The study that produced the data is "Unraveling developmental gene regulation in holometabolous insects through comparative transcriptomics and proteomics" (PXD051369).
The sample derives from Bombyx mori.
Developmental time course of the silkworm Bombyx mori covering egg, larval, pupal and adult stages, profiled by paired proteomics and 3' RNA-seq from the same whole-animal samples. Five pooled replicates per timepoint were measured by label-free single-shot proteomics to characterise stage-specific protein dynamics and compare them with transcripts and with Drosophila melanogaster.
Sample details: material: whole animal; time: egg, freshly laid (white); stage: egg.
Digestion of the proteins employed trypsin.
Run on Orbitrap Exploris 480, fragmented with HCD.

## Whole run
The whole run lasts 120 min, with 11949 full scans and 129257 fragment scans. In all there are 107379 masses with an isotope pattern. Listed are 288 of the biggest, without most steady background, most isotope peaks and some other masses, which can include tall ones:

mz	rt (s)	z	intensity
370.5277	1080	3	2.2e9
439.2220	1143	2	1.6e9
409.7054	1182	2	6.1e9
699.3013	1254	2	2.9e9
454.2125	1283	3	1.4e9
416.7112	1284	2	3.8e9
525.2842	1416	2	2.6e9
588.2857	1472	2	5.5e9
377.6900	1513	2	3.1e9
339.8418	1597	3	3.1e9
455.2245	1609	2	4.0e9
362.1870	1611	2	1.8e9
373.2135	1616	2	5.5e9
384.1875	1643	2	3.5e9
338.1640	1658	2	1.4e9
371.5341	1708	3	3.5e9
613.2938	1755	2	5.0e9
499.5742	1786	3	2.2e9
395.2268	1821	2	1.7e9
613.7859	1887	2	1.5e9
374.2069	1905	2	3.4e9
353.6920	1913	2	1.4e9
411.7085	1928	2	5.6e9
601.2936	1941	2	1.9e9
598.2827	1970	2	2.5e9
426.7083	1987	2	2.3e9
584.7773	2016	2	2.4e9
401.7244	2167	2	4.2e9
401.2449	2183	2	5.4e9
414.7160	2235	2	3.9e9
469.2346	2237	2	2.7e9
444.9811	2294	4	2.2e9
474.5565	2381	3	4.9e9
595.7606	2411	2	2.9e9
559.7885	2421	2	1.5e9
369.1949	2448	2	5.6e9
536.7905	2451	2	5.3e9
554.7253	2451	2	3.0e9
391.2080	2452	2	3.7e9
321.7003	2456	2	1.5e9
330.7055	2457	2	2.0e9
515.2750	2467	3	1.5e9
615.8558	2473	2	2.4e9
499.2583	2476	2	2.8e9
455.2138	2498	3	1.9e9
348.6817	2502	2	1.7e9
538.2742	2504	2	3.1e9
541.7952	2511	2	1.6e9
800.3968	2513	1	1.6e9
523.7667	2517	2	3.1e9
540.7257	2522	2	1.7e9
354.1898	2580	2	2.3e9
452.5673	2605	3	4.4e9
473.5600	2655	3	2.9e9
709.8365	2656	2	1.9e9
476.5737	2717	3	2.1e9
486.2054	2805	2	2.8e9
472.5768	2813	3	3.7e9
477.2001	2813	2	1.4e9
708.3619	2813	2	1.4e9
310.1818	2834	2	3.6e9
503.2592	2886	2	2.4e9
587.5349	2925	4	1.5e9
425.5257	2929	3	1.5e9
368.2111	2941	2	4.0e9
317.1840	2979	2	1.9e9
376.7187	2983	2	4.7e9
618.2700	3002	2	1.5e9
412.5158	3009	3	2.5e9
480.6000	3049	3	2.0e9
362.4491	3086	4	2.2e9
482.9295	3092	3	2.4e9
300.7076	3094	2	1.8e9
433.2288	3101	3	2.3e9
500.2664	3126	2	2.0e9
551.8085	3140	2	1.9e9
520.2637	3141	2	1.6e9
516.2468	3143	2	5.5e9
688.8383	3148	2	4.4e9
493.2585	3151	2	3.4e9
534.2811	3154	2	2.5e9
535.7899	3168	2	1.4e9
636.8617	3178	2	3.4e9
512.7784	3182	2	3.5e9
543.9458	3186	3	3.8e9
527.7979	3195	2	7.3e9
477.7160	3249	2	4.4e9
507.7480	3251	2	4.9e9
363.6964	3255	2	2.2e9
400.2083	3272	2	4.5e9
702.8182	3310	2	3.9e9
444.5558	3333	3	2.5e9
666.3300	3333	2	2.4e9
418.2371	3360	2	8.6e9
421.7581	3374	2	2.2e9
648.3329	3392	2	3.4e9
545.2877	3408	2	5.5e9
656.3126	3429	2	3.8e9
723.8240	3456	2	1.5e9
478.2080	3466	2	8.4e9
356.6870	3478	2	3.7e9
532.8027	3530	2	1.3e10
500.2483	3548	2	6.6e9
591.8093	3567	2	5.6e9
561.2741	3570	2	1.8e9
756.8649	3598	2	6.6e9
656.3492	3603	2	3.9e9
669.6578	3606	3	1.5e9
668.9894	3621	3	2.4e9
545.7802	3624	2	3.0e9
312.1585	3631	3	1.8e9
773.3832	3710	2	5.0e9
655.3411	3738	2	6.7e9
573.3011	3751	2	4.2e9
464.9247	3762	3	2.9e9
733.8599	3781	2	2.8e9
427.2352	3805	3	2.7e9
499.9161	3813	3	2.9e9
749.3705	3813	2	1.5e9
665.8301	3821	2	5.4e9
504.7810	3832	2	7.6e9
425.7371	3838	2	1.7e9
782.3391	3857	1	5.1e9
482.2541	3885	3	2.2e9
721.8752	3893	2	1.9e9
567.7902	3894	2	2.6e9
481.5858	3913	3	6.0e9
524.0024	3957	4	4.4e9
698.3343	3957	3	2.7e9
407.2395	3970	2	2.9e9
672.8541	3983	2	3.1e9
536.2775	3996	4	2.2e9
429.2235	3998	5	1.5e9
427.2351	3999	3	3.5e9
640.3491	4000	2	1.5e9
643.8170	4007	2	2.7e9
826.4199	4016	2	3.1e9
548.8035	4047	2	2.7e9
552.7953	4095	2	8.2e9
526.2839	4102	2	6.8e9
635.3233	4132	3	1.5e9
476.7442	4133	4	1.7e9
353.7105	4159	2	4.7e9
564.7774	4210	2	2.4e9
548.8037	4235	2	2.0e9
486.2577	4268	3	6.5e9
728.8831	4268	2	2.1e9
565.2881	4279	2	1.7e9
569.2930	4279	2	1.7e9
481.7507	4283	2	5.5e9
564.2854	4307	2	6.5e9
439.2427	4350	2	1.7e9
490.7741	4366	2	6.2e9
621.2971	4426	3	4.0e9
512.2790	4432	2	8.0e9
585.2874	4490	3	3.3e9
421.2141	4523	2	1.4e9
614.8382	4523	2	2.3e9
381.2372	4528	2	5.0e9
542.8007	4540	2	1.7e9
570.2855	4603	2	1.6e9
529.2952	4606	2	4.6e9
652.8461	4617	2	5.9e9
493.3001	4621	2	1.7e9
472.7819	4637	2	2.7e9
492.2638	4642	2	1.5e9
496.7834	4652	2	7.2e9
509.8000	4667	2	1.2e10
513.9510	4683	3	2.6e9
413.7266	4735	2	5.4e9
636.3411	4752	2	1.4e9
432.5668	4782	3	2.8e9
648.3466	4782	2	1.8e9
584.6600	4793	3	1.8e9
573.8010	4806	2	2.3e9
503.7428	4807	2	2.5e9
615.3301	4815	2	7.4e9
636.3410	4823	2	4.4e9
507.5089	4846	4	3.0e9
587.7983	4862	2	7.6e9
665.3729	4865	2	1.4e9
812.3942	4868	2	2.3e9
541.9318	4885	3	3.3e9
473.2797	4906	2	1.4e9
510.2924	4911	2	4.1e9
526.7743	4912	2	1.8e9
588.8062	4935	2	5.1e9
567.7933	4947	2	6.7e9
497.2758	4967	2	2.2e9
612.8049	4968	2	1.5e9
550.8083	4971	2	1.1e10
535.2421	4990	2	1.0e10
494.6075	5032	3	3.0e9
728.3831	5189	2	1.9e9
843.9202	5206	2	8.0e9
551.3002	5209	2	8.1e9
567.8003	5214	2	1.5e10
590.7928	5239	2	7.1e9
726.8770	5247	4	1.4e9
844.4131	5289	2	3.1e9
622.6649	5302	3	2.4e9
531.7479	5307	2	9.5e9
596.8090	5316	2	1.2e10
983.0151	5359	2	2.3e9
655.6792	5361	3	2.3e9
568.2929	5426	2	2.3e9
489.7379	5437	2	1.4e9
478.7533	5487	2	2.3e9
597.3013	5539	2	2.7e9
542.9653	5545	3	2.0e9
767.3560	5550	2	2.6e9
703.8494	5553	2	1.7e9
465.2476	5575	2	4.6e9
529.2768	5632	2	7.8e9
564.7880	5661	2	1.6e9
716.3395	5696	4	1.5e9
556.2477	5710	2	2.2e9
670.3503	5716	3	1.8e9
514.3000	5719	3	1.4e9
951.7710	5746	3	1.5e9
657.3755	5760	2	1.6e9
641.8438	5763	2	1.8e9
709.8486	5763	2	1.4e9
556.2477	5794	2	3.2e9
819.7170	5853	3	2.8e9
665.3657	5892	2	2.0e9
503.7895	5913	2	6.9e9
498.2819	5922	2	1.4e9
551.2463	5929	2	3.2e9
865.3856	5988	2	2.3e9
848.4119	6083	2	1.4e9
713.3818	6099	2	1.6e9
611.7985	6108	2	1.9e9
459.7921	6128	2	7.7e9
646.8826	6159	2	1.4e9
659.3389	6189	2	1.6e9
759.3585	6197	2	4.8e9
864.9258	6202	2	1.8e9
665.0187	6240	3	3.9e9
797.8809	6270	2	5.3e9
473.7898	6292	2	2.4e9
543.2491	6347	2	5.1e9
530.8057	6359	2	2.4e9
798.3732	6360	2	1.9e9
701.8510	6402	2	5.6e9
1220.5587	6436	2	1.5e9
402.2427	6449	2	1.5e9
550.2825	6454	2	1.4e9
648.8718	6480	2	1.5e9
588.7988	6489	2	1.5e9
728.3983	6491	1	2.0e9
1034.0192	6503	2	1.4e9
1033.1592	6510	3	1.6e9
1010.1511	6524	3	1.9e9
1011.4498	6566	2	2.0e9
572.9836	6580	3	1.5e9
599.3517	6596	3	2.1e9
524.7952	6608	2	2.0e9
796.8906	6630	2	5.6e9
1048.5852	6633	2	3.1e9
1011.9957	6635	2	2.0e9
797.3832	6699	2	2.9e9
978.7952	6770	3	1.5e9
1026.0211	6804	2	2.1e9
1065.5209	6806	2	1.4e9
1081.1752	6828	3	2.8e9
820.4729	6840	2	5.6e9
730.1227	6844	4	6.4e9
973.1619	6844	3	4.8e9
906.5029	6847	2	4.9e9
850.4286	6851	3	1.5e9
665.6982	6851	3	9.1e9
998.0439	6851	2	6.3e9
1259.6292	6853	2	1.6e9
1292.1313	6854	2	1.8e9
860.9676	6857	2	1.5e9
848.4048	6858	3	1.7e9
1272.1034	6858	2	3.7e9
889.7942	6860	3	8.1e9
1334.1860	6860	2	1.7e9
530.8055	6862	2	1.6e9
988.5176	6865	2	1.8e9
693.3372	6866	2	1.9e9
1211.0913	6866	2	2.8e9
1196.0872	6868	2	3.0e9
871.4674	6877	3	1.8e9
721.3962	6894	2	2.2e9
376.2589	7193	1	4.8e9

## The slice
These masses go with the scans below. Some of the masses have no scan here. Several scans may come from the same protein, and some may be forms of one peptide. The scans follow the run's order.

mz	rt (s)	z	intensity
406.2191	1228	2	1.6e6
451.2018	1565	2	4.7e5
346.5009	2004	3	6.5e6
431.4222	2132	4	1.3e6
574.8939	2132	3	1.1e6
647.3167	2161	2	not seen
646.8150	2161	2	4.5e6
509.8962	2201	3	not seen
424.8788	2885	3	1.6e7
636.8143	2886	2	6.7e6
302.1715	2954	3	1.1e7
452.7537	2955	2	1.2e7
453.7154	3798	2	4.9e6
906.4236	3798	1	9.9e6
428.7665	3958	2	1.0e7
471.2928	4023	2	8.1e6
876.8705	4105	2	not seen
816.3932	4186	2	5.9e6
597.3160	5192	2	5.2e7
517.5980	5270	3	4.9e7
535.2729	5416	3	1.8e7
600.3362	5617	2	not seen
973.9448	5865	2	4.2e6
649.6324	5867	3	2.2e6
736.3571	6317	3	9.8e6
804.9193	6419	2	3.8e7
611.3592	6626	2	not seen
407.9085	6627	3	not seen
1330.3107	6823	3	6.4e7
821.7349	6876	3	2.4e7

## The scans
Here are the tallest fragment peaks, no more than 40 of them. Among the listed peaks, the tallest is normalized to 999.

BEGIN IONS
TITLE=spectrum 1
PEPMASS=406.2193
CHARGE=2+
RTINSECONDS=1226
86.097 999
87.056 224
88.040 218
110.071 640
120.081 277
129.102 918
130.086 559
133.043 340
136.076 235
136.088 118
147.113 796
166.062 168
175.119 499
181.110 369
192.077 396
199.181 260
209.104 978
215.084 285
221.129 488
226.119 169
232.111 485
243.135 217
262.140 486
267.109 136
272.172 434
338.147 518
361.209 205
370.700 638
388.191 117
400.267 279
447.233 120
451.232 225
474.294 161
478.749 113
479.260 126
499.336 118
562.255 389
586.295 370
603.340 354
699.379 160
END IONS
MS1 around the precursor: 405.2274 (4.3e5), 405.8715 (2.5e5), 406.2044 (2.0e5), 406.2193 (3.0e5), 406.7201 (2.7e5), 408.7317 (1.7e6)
Sequence: AHELVDK - 99%
Source protein: 26S proteasome non-ATPase regulatory subunit 6 (101735567, A0A8R1WN58)
Explained peaks: imm(L/I) 86.097, imm(D) 88.040, imm(H) 110.071, y1-18 129.102, y1-17 130.086, y1 147.113, a2 181.110, b2 209.104, b4^2+ 226.119, int. EL 243.135, y2 262.140, int. HE 267.109, b3 338.147, y3 361.209, y6^2+ 370.700, b4 451.232, y4 474.294, int. HELV 479.260, y5 603.340

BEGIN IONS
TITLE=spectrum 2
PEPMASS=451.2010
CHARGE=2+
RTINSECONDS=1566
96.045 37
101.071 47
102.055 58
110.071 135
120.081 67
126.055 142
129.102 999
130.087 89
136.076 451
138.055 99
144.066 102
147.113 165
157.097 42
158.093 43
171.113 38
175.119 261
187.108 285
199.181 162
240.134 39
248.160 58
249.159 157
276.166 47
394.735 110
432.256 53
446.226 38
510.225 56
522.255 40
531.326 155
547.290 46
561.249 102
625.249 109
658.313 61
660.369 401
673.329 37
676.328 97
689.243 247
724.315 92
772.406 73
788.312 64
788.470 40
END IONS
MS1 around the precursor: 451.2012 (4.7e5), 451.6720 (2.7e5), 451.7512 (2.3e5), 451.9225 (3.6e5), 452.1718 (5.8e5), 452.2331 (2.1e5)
Sequence: LYDDM[+15.9949]TK - 99%
Source protein: 26S proteasome non-ATPase regulatory subunit 6 (101735567, A0A8R1WN58)
Explained peaks: y1-18 129.102, y1-17 130.087, imm(Y) 136.076, y1 147.113, y2 248.160, a2 249.159, y4-64 446.226, y4 510.225, y5-64 561.249, y5 625.249, y6-64 724.315, y6 788.312

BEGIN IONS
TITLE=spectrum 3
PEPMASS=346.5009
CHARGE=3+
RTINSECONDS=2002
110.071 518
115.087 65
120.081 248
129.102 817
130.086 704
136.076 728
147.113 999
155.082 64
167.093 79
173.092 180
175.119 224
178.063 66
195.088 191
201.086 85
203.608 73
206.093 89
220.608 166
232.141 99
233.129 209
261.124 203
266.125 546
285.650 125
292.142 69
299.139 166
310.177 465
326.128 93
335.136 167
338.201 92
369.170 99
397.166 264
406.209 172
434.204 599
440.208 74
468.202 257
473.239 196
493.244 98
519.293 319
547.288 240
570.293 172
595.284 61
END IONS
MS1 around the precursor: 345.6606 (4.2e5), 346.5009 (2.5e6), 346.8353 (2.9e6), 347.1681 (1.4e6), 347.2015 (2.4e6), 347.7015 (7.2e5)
Sequence: AGHMAPYYK - 99%
Source protein: 26S proteasome non-ATPase regulatory subunit 6 (101735567, A0A8R1WN58)
Explained peaks: imm(H) 110.071, y1-18 129.102, y1-17 130.086, imm(Y) 136.076, y1 147.113, int. GH-28 167.093, int. GH 195.088, int. PY-28 233.129, int. PY 261.124, b3 266.125, y4^2+ 285.650, y2 310.177, int. GHM 326.128, a4 369.170, b4 397.166, a5 440.208, b5 468.202, y3 473.239, y4 570.293

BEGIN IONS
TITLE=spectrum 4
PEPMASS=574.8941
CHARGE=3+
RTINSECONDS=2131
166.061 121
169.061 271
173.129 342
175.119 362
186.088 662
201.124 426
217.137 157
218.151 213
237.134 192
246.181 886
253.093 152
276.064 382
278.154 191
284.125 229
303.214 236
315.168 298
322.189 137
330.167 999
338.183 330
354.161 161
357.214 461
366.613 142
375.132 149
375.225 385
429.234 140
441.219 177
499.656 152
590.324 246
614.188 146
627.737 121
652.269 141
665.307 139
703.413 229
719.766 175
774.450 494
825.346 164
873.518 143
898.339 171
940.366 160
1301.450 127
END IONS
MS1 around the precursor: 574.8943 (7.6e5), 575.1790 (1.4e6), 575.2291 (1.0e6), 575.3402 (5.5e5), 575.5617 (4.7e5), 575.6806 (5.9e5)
Sequence: GQVHDDMDC[+57.0215]SHYMK - 99%
Source protein: Methionine aminopeptidase 2 (A0A8R2AKR1)
Explained peaks: b2-17 169.061, b2 186.088, y2 278.154, y3 441.219, b6 652.269, y5 665.307, y11^2+ 719.766, y6 825.346, b8 898.339, y7 940.366, y10 1301.450

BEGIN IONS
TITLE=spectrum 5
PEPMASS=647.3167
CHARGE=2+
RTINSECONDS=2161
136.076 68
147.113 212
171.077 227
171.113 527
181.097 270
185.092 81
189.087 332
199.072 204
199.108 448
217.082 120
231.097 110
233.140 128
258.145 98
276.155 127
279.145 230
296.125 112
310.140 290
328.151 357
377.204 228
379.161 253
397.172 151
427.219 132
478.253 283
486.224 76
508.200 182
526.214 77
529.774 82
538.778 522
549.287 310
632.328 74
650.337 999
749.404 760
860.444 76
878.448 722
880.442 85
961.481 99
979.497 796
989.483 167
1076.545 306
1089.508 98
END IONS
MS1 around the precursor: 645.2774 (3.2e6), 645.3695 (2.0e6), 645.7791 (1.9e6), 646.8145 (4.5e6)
Sequence: ESPTEVTATTEK picked at isotope +1 - 99%
Source protein: Methionine aminopeptidase 2 (A0A8R2AKR1)
Explained peaks: y1 147.113, int. PT-28 171.113, int. PT-18 181.097, int. SP 185.092, a2 189.087, b2-18 199.072, int. PT 199.108, b2 217.082, int. TE 231.097, y2-18 258.145, y2 276.155, b3-18 296.125, int. PTE-18 310.140, int. PTE 328.151, y3 377.204, b4-18 397.172, int. PTEV 427.219, y4 478.253, b5-18 526.214, y10-18^2+ 529.774, y10^2+ 538.778, y5 549.287, y6-18 632.328, y6 650.337, y7 749.404, y8-18 860.444, y8 878.448, y9-18 961.481, y9 979.497, y10 1076.545

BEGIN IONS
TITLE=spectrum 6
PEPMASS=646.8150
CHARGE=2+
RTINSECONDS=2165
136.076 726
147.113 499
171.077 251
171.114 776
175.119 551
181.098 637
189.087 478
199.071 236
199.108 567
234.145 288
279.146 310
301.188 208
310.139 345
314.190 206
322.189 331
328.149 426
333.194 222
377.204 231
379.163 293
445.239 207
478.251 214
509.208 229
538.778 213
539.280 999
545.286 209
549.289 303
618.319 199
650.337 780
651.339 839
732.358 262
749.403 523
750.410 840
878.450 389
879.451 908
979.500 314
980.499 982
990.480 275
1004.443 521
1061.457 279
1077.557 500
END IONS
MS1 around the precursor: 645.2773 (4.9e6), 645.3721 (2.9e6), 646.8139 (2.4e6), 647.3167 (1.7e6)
Sequence: ESPTEVTATTEK - 99%
Source protein: Methionine aminopeptidase 2 (A0A8R2AKR1)
Explained peaks: y1 147.113, a2 189.087, b2-18 199.071, int. PTE-18 310.139, int. PTE 328.149, y3 377.204, y4 478.251, y10^2+ 538.778, y5 549.289, y6 650.337, y7 749.403, y8 878.450, y9 979.500

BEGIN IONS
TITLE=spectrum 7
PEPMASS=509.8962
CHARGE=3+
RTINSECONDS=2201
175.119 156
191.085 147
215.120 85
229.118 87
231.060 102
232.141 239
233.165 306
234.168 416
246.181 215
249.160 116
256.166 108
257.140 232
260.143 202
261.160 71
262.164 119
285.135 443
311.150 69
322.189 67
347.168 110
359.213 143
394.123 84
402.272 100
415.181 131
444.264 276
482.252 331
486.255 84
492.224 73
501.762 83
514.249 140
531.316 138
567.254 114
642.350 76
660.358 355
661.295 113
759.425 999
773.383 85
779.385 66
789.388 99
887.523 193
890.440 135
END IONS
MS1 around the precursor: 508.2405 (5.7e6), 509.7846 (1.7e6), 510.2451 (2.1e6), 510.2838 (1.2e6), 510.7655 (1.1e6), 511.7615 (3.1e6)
Sequence: LYDDMTKENQDR - 90%
Source protein: 26S proteasome non-ATPase regulatory subunit 6 (101735567, A0A8R1WN58)
Explained peaks: y1 175.119, a2 249.160, y5 661.295, y6 789.388, y7 890.440
Looks chimeric with: MKVEEGVVK, charge 2, m/z 509.78; its peaks: y2 246.181, b2 260.143, b3 359.213, y4 402.272, y5 531.316, y6 660.358, y7 759.425, b7 773.383, y8 887.523

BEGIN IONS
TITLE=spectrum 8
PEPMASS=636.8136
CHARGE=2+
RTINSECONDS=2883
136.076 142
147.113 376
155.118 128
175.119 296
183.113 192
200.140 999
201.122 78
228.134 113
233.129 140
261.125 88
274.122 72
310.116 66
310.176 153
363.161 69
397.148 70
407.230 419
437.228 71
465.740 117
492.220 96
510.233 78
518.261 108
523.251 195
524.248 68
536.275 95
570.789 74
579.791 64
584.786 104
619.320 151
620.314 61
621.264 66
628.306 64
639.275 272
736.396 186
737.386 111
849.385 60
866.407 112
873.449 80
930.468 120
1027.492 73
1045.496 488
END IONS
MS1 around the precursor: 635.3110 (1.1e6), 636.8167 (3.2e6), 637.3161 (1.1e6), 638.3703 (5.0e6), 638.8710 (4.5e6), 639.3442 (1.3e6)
Sequence: NLN[+0.9840]GHSIEPYK - 99%
Source protein: Methionine aminopeptidase 2 (A0A8R2AKR1)
Explained peaks: imm(Y) 136.076, y1 147.113, int. SI-18 183.113, a2 200.140, int. SI 201.122, b2 228.134, int. PY-28 233.129, int. PY 261.125, int. N[+0.9840]GH 310.116, y2 310.176, int. N[+0.9840]GHS 397.148, y3 407.230, y7^2+ 437.228, y8^2+ 465.740, y4-18 518.261, y9^2+ 523.251, y4 536.275, y10-18^2+ 570.789, y10^2+ 579.791, precursor-17^2+ 628.306, y6 736.396, b8-17 849.385, b8 866.407, y7 873.449, y8 930.468, y9-18 1027.492, y9 1045.496

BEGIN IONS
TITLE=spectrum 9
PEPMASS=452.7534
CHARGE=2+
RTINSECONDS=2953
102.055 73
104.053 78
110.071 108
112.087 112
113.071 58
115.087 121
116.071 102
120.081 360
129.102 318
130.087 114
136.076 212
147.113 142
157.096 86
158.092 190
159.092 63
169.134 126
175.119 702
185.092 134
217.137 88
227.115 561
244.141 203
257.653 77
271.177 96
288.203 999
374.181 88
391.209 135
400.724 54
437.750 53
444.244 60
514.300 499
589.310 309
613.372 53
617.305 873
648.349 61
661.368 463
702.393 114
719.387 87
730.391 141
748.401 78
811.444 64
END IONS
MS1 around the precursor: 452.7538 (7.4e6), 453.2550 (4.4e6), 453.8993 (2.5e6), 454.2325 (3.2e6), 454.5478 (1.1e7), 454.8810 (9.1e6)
Sequence: SRFPELR - 90%
Source protein: 26S proteasome non-ATPase regulatory subunit 6 (101735567, A0A8R1WN58)
Explained peaks: imm(E) 102.055, imm(R-17) 112.087, imm(F) 120.081, y1-17 158.092, y1 175.119, b2-17 227.115, b2 244.141, y4^2+ 257.653, y2-17 271.177, y2 288.203, b3-17 374.181, b3 391.209, y6-17^2+ 400.724, precursor-17^2+ 444.244, y4 514.300, a5 589.310, b5 617.305, y5 661.368, a6 702.393, b6 730.391

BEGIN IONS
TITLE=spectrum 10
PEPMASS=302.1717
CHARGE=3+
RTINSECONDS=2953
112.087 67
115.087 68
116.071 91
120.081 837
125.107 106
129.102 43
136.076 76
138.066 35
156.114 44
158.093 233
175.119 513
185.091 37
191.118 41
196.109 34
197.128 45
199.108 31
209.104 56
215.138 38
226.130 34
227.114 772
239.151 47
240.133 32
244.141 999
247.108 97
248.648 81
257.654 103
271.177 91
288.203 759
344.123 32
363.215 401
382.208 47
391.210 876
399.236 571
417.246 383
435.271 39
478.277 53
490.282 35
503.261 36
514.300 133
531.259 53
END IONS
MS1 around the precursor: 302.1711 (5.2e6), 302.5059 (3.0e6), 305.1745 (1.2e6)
Same neutral mass as scan 9, at another charge and at about the same time. Shared peaks include that scan's b2, b3, y1, y2, y4 and y4^2+.
Sequence: SRFPELR - 99%
Source protein: 26S proteasome non-ATPase regulatory subunit 6 (101735567, A0A8R1WN58)
Explained peaks: imm(R-17) 112.087, imm(F) 120.081, y1-17 158.093, y1 175.119, b3^2+ 196.109, b2-18 226.130, b2-17 227.114, b2 244.141, y4-18^2+ 248.648, y4^2+ 257.654, y2-17 271.177, y2 288.203, a3 363.215, b3 391.210, y3-18 399.236, y3 417.246, y4 514.300

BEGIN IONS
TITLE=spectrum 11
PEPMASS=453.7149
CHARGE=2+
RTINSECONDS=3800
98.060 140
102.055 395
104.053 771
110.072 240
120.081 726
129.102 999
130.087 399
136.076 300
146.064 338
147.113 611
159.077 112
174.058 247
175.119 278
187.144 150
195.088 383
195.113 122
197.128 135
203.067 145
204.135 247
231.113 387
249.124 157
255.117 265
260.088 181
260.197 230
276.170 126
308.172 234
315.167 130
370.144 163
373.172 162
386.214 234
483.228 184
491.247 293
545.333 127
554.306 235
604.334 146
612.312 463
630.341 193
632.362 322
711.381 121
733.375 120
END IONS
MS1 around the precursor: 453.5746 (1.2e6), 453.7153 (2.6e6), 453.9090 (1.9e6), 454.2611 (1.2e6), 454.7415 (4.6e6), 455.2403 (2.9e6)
Sequence: [+42.0106]-MELSAEGK - 99%
Source protein: 26S proteasome non-ATPase regulatory subunit 6 (101735567, A0A8R1WN58)
Explained peaks: imm(E) 102.055, imm(M) 104.053, y1-18 129.102, y1-17 130.087, a1 146.064, y1 147.113, b1 174.058, y2 204.135, y3-18 315.167, y5 491.247, y6 604.334, y7 733.375

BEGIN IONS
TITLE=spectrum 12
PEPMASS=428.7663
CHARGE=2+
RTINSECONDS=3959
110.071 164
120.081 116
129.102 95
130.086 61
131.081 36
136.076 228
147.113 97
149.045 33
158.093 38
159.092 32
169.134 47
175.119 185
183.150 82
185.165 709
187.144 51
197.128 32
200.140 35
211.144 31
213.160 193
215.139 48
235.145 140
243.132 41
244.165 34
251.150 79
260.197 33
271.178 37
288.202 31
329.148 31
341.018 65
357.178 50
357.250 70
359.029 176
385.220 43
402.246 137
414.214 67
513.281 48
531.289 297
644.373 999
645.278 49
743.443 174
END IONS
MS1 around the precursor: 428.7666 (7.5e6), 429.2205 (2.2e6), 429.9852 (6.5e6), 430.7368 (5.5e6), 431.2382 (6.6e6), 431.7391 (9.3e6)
Sequence: LVIENLR - 98%
Source protein: Complex 1 LYR protein domain-containing protein (A0A8R2AHF0)
Explained peaks: y1-17 158.093, y1 175.119, a2 185.165, b2 213.160, int. IE-28 215.139, int. IE 243.132, y2-17 271.178, y2 288.202, int. IEN 357.178, y3-17 385.220, y3 402.246, y4-18 513.281, y4 531.289, y5 644.373, y6 743.443

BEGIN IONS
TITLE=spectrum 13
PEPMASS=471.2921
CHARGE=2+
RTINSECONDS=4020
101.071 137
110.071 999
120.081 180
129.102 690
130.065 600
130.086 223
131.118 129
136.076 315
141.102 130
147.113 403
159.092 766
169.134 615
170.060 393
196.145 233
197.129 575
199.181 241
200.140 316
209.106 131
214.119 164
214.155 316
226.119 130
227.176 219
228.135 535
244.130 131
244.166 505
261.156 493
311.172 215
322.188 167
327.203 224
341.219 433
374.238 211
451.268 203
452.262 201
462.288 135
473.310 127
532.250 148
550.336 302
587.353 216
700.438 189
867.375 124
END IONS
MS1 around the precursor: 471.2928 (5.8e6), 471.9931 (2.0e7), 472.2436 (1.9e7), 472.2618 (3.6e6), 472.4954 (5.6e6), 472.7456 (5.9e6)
Sequence: QLLNVINK - 99%
Source protein: Methionine aminopeptidase 2 (A0A8R2AKR1)
Explained peaks: a1 101.071, y1-18 129.102, y1-17 130.086, y1 147.113, a2 214.155, y2-17 244.130, y2 261.156, int. LNV 327.203, int. LLN 341.219, y3 374.238, b4-18 451.268, precursor-18^2+ 462.288, y4 473.310, b5-18 550.336, y5 587.353, y6 700.438

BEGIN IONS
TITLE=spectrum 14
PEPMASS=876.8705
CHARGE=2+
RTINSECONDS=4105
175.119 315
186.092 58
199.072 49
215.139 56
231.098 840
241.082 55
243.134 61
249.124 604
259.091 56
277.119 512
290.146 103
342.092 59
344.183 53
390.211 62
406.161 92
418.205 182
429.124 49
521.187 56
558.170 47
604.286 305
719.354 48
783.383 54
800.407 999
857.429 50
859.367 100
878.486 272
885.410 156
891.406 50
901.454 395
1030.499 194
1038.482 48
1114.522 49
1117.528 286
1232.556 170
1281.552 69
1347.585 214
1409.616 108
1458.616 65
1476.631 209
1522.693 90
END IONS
Sequence: FEEDDSETPVWQDR - 99%
Source protein: 26S proteasome non-ATPase regulatory subunit 6 (101735567, A0A8R1WN58)
Explained peaks: y1 175.119, int. ET 231.098, int. EE-18 241.082, a2 249.124, int. EE 259.091, b2 277.119, y2 290.146, b3 406.161, y3 418.205, b4 521.187, y4 604.286, y6-17 783.383, y6 800.407, y7 901.454, y8 1030.499, y9 1117.528, y10 1232.556, y11 1347.585, y12-18 1458.616, y12 1476.631

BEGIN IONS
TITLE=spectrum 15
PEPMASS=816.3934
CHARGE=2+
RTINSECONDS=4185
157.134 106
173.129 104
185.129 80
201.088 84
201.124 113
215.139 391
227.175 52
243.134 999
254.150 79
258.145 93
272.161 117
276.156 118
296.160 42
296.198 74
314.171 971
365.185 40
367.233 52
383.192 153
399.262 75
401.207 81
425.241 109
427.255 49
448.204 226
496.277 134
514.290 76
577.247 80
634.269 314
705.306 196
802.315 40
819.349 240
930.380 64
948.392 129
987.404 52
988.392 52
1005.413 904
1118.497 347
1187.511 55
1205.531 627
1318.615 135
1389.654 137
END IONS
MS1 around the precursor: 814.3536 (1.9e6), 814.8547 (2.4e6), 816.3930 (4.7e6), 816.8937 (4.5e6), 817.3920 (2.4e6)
Sequence: LEALSLGENAGEGDEK - 99%
Source protein: Methionine aminopeptidase 2 (A0A8R2AKR1)
Explained peaks: int. AL-28 157.134, int. LS-28 173.129, int. AL 185.129, int. EA 201.088, int. LS 201.124, a2 215.139, b2 243.134, int. ALS-18 254.150, y2-18 258.145, int. ALS 272.161, y2 276.156, b3-18 296.160, b3 314.171, a4 399.262, int. EALS 401.207, b4 427.255, y4 448.204, b5-18 496.277, b5 514.290, y5 577.247, y6 634.269, y7 705.306, y8-17 802.315, y8 819.349, y9-18 930.380, y9 948.392, y10-18 987.404, y10-17 988.392, y10 1005.413, y11 1118.497, y12-18 1187.511, y12 1205.531, y13 1318.615, y14 1389.654

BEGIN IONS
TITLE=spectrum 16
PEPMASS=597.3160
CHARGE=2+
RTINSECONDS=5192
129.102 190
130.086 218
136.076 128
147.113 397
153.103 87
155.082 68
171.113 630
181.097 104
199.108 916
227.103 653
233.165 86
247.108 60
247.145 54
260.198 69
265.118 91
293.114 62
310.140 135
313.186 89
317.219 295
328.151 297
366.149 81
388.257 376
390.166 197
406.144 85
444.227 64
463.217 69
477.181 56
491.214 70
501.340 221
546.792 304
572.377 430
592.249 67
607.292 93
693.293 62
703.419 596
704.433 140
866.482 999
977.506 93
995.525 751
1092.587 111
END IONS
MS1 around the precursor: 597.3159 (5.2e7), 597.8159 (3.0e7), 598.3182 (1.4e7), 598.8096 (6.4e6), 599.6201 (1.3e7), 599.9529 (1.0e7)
Sequence: TPEYMALAGIK - 99%
Source protein: 26S proteasome non-ATPase regulatory subunit 6 (101735567, A0A8R1WN58)
Explained peaks: y1-18 129.102, y1-17 130.086, imm(Y) 136.076, y1 147.113, a2 171.113, b2-18 181.097, b2 199.108, int. PE 227.103, y2 260.198, int. EY-28 265.118, int. EY 293.114, b3-18 310.140, int. ALAG 313.186, y3 317.219, b3 328.151, int. YMA 366.149, y4 388.257, int. PEY 390.166, a4 463.217, b4 491.214, y5 501.340, y10^2+ 546.792, y6 572.377, b6 693.293, y7 703.419, y8 866.482, y9-18 977.506, y9 995.525, y10 1092.587

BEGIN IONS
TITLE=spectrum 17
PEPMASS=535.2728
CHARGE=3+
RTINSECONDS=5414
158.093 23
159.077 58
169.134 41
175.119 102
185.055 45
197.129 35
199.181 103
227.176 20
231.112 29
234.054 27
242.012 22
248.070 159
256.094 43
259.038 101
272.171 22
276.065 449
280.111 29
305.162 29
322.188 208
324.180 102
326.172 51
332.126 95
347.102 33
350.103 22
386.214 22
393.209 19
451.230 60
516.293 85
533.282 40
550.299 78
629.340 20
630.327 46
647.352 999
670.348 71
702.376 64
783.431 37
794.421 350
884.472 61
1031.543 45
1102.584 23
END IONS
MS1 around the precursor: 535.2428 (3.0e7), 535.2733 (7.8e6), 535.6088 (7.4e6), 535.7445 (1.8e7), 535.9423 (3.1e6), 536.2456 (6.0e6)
Sequence: IIDC[+57.0215]AFTLHFNPR - 90%
Source protein: Methionine aminopeptidase 2 (A0A8R2AKR1)
Explained peaks: y1-17 158.093, y1 175.119, a2 199.181, b2 227.176, y2 272.171, y3 386.214, y4 533.282, y5 670.348, y6 783.431, y7 884.472, y8 1031.543, y9 1102.584
Looks chimeric with: DC[+57.0215]FPVEFR, charge 2, m/z 535.24; its peaks: b2 276.065, y2 322.188, y3 451.230, y4 550.299, y5 647.352, y6 794.421

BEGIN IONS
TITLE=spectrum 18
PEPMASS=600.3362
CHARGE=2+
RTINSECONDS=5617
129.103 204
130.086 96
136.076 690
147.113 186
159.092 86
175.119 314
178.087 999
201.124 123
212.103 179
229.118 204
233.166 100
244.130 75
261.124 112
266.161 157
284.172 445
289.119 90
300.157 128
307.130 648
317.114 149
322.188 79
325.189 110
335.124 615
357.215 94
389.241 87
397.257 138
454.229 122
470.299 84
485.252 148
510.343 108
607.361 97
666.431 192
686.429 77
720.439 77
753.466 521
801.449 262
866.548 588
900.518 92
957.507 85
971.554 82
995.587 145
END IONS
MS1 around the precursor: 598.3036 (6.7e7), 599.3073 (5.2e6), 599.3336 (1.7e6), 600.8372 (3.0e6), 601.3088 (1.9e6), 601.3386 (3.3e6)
Sequence: LDAVDIEGIVR - 90%
Source protein: Geranylgeranyl transferase type-2 subunit beta (101735538, A0A8R1WEA0)
Explained peaks: y1 175.119, a2 201.124, b2 229.118, b3 300.157, y7 801.449, y8 900.518, y9 971.554

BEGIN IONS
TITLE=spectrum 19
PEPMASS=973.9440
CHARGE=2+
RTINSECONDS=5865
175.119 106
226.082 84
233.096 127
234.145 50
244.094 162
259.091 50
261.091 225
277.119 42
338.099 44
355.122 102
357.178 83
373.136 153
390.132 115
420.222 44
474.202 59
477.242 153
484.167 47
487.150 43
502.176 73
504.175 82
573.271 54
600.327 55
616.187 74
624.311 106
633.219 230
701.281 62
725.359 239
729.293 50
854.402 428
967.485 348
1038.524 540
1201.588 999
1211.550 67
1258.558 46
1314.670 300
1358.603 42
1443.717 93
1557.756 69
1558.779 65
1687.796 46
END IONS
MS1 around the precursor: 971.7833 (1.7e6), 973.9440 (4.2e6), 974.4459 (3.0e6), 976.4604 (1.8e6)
Sequence: MEENEIYAIETFGSTGR - 99%
Source protein: Methionine aminopeptidase 2 (A0A8R2AKR1)
Explained peaks: y1 175.119, int. EN-18 226.082, a2 233.096, int. EN 244.094, int. EE 259.091, b2 261.091, int. EEN-18 355.122, int. NEI 357.178, int. EEN 373.136, b3 390.132, y4 420.222, y5 477.242, b4-17 487.150, int. EENE 502.176, b4 504.175, b5-17 616.187, y6 624.311, b5 633.219, y7 725.359, y8 854.402, y9 967.485, y10 1038.524, y11 1201.588, y12 1314.670, y13 1443.717, y14 1557.756

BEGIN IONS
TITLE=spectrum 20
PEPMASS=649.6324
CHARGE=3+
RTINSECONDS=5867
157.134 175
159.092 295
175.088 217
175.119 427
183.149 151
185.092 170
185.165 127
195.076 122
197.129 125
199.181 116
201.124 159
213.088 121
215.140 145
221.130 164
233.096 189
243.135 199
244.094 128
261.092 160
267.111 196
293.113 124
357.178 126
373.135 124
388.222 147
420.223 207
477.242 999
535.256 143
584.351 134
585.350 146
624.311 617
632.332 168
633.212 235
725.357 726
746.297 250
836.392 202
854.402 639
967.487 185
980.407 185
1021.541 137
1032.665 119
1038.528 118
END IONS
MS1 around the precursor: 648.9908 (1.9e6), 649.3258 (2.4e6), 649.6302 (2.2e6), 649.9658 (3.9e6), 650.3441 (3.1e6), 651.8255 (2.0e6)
The same neutral mass as scan 19, at another charge and at about the same time. Recurring here: scan 19's y1, y4, y5, y6, y7, y8, y9 and y10.
Sequence: MEENEIYAIETFGSTGR - 99%
Source protein: Methionine aminopeptidase 2 (A0A8R2AKR1)
Explained peaks: y1 175.119, int. EI-28 215.140, a2 233.096, int. EI 243.135, int. EN 244.094, b2 261.092, int. NEI 357.178, int. EEN 373.135, y4 420.223, y5 477.242, y6 624.311, b5 633.212, y7 725.357, b6 746.297, y8-18 836.392, y8 854.402, y9 967.487, b8 980.407, y10 1038.528

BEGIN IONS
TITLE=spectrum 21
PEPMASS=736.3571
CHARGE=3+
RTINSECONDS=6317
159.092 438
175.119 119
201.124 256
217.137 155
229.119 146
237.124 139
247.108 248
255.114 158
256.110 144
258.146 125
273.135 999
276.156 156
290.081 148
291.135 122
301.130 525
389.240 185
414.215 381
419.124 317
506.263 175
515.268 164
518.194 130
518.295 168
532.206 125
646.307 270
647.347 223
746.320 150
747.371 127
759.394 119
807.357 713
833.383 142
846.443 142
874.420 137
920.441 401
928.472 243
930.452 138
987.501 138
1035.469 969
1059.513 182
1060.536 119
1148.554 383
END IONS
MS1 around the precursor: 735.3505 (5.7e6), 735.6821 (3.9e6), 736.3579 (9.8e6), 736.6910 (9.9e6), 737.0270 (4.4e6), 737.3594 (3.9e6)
Sequence: NWIKPGMTMIDIC[+57.0215]EELEK - 99%
Source protein: Methionine aminopeptidase 2 (A0A8R2AKR1)
Explained peaks: imm(W) 159.092, int. ID-28 201.124, int. ID 229.119, y2-18 258.146, a2 273.135, y2 276.156, int. C[+57.0215]E 290.081, b2 301.130, y3 389.240, b3 414.215, int. C[+57.0215]EE 419.124, int. DIC[+57.0215]E 518.194, int. IC[+57.0215]EE 532.206, y6 807.357, y14^2+ 833.383, y7 920.441, b8 928.472, y8 1035.469, b9 1059.513, y9 1148.554

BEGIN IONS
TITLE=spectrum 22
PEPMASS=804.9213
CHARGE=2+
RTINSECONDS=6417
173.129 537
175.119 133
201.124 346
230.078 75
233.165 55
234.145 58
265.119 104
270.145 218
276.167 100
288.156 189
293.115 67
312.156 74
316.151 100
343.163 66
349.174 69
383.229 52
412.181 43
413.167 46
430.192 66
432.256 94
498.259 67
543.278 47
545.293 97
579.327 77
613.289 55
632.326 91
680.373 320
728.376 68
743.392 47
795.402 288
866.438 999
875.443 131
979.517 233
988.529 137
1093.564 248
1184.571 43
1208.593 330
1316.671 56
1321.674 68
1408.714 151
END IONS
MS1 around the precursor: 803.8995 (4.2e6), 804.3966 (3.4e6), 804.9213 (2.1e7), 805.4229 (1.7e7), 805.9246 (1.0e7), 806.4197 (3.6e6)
Sequence: SLSLDNIADTFGVTR - 90%
Source protein: 26S proteasome non-ATPase regulatory subunit 6 (101735567, A0A8R1WN58)
Explained peaks: a2 173.129, y1 175.119, b2 201.124, int. DN 230.078, b3-18 270.145, y2 276.167, b3 288.156, int. SLD 316.151, int. LDN 343.163, b4-18 383.229, int. SLDN 430.192, y4 432.256, b5-18 498.259, y5 579.327, b6-17 613.289, y6 680.373, b7 743.392, y7 795.402, y8 866.438, y9 979.517, y10 1093.564, y11 1208.593, y12 1321.674, y13 1408.714

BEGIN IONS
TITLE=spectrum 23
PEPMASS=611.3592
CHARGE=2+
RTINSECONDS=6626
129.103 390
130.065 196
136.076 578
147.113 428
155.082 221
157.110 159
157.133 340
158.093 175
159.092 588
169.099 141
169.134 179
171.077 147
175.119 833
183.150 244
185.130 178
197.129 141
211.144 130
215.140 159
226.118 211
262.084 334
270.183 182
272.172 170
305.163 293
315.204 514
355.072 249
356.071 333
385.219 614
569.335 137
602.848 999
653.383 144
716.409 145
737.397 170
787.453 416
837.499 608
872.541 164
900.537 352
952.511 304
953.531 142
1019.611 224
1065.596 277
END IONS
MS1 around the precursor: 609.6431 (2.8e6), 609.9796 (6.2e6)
Sequence: RLDAIFALFR - 99%
Source protein: 26S proteasome non-ATPase regulatory subunit 6 (101735567, A0A8R1WN58)
Explained peaks: y1-18 157.110, int. AI-28 157.133, y1-17 158.093, y1 175.119, int. AI 185.130, y2-17 305.163, b3 385.219, b5 569.335, precursor-17^2+ 602.848, y5 653.383, b6 716.409, b7 787.453, y7 837.499, a8 872.541, b8 900.537, y8 952.511, y9 1065.596

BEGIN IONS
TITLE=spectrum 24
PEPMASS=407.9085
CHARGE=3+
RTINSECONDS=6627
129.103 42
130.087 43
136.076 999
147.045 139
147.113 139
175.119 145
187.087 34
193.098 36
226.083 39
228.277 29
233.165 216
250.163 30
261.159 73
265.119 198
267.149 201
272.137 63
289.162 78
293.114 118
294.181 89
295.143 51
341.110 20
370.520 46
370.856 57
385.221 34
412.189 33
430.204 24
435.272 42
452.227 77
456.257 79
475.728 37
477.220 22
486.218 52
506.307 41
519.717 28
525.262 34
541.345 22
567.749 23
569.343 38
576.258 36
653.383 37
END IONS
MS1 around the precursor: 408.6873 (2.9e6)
Same neutral mass as scan 23, at another charge and at about the same time. Shared peaks include that scan's b3, b5, y1 and y5.
Sequence: RLDAIFALFR - 90%
Source protein: 26S proteasome non-ATPase regulatory subunit 6 (101735567, A0A8R1WN58)
Explained peaks: y1 175.119, b3 385.221, y3 435.272, b4 456.257, y4 506.307, a5 541.345, b5 569.343, y5 653.383

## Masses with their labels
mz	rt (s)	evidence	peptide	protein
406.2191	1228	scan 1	AHELVDK	26S proteasome non-ATPase regulatory subunit 6 (A0A8R1WN58)
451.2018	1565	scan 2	LYDDM[+15.9949]TK	26S proteasome non-ATPase regulatory subunit 6 (A0A8R1WN58)
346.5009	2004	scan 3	AGHMAPYYK	26S proteasome non-ATPase regulatory subunit 6 (A0A8R1WN58)
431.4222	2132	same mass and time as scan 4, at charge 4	GQVHDDMDC[+57.0215]SHYMK	Methionine aminopeptidase 2 (A0A8R2AKR1)
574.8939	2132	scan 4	GQVHDDMDC[+57.0215]SHYMK	Methionine aminopeptidase 2 (A0A8R2AKR1)
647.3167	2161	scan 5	ESPTEVTATTEK picked at isotope +1	Methionine aminopeptidase 2 (A0A8R2AKR1)
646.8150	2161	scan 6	ESPTEVTATTEK	Methionine aminopeptidase 2 (A0A8R2AKR1)
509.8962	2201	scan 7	LYDDMTKENQDR	26S proteasome non-ATPase regulatory subunit 6 (A0A8R1WN58)
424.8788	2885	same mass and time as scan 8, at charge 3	NLN[+0.9840]GHSIEPYK	Methionine aminopeptidase 2 (A0A8R2AKR1)
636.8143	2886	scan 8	NLN[+0.9840]GHSIEPYK	Methionine aminopeptidase 2 (A0A8R2AKR1)
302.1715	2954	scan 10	SRFPELR	26S proteasome non-ATPase regulatory subunit 6 (A0A8R1WN58)
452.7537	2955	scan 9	SRFPELR	26S proteasome non-ATPase regulatory subunit 6 (A0A8R1WN58)
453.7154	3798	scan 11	[+42.0106]-MELSAEGK	26S proteasome non-ATPase regulatory subunit 6 (A0A8R1WN58)
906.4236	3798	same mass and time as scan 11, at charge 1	[+42.0106]-MELSAEGK	26S proteasome non-ATPase regulatory subunit 6 (A0A8R1WN58)
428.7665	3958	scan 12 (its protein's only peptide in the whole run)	LVIENLR	Complex 1 LYR protein domain-containing protein (A0A8R2AHF0) (rests on one peptide)
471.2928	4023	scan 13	QLLNVINK	Methionine aminopeptidase 2 (A0A8R2AKR1)
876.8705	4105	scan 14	FEEDDSETPVWQDR	26S proteasome non-ATPase regulatory subunit 6 (A0A8R1WN58)
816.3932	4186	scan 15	LEALSLGENAGEGDEK	Methionine aminopeptidase 2 (A0A8R2AKR1)
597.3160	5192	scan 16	TPEYMALAGIK	26S proteasome non-ATPase regulatory subunit 6 (A0A8R1WN58)
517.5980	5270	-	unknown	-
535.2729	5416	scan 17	IIDC[+57.0215]AFTLHFNPR	Methionine aminopeptidase 2 (A0A8R2AKR1)
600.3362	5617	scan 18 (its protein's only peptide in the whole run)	LDAVDIEGIVR	Geranylgeranyl transferase type-2 subunit beta (A0A8R1WEA0) (rests on one peptide)
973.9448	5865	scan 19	MEENEIYAIETFGSTGR	Methionine aminopeptidase 2 (A0A8R2AKR1)
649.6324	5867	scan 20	MEENEIYAIETFGSTGR	Methionine aminopeptidase 2 (A0A8R2AKR1)
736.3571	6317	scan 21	NWIKPGMTMIDIC[+57.0215]EELEK	Methionine aminopeptidase 2 (A0A8R2AKR1)
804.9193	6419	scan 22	SLSLDNIADTFGVTR	26S proteasome non-ATPase regulatory subunit 6 (A0A8R1WN58)
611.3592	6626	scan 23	RLDAIFALFR	26S proteasome non-ATPase regulatory subunit 6 (A0A8R1WN58)
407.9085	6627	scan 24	RLDAIFALFR	26S proteasome non-ATPase regulatory subunit 6 (A0A8R1WN58)
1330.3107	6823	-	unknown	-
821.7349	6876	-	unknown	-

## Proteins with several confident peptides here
- Scans 1, 2, 3, 7, 9, 10, 11, 14, 16, 22, 23 and 24: 10 peptides of 26S proteasome non-ATPase regulatory subunit 6 (101735567, A0A8R1WN58). These scans cover residues 1-19, 43-51, 65-76, 80-93, 124-133, 152-158, 240-246 and 302-316 of its 382 residues.
- Scans 4, 5, 6, 8, 13, 15, 17, 19, 20 and 21: 8 peptides of Methionine aminopeptidase 2 (A0A8R2AKR1). These scans cover residues 54-81, 174-191, 249-261, 316-326, 344-374 and 390-397 of its 467 residues.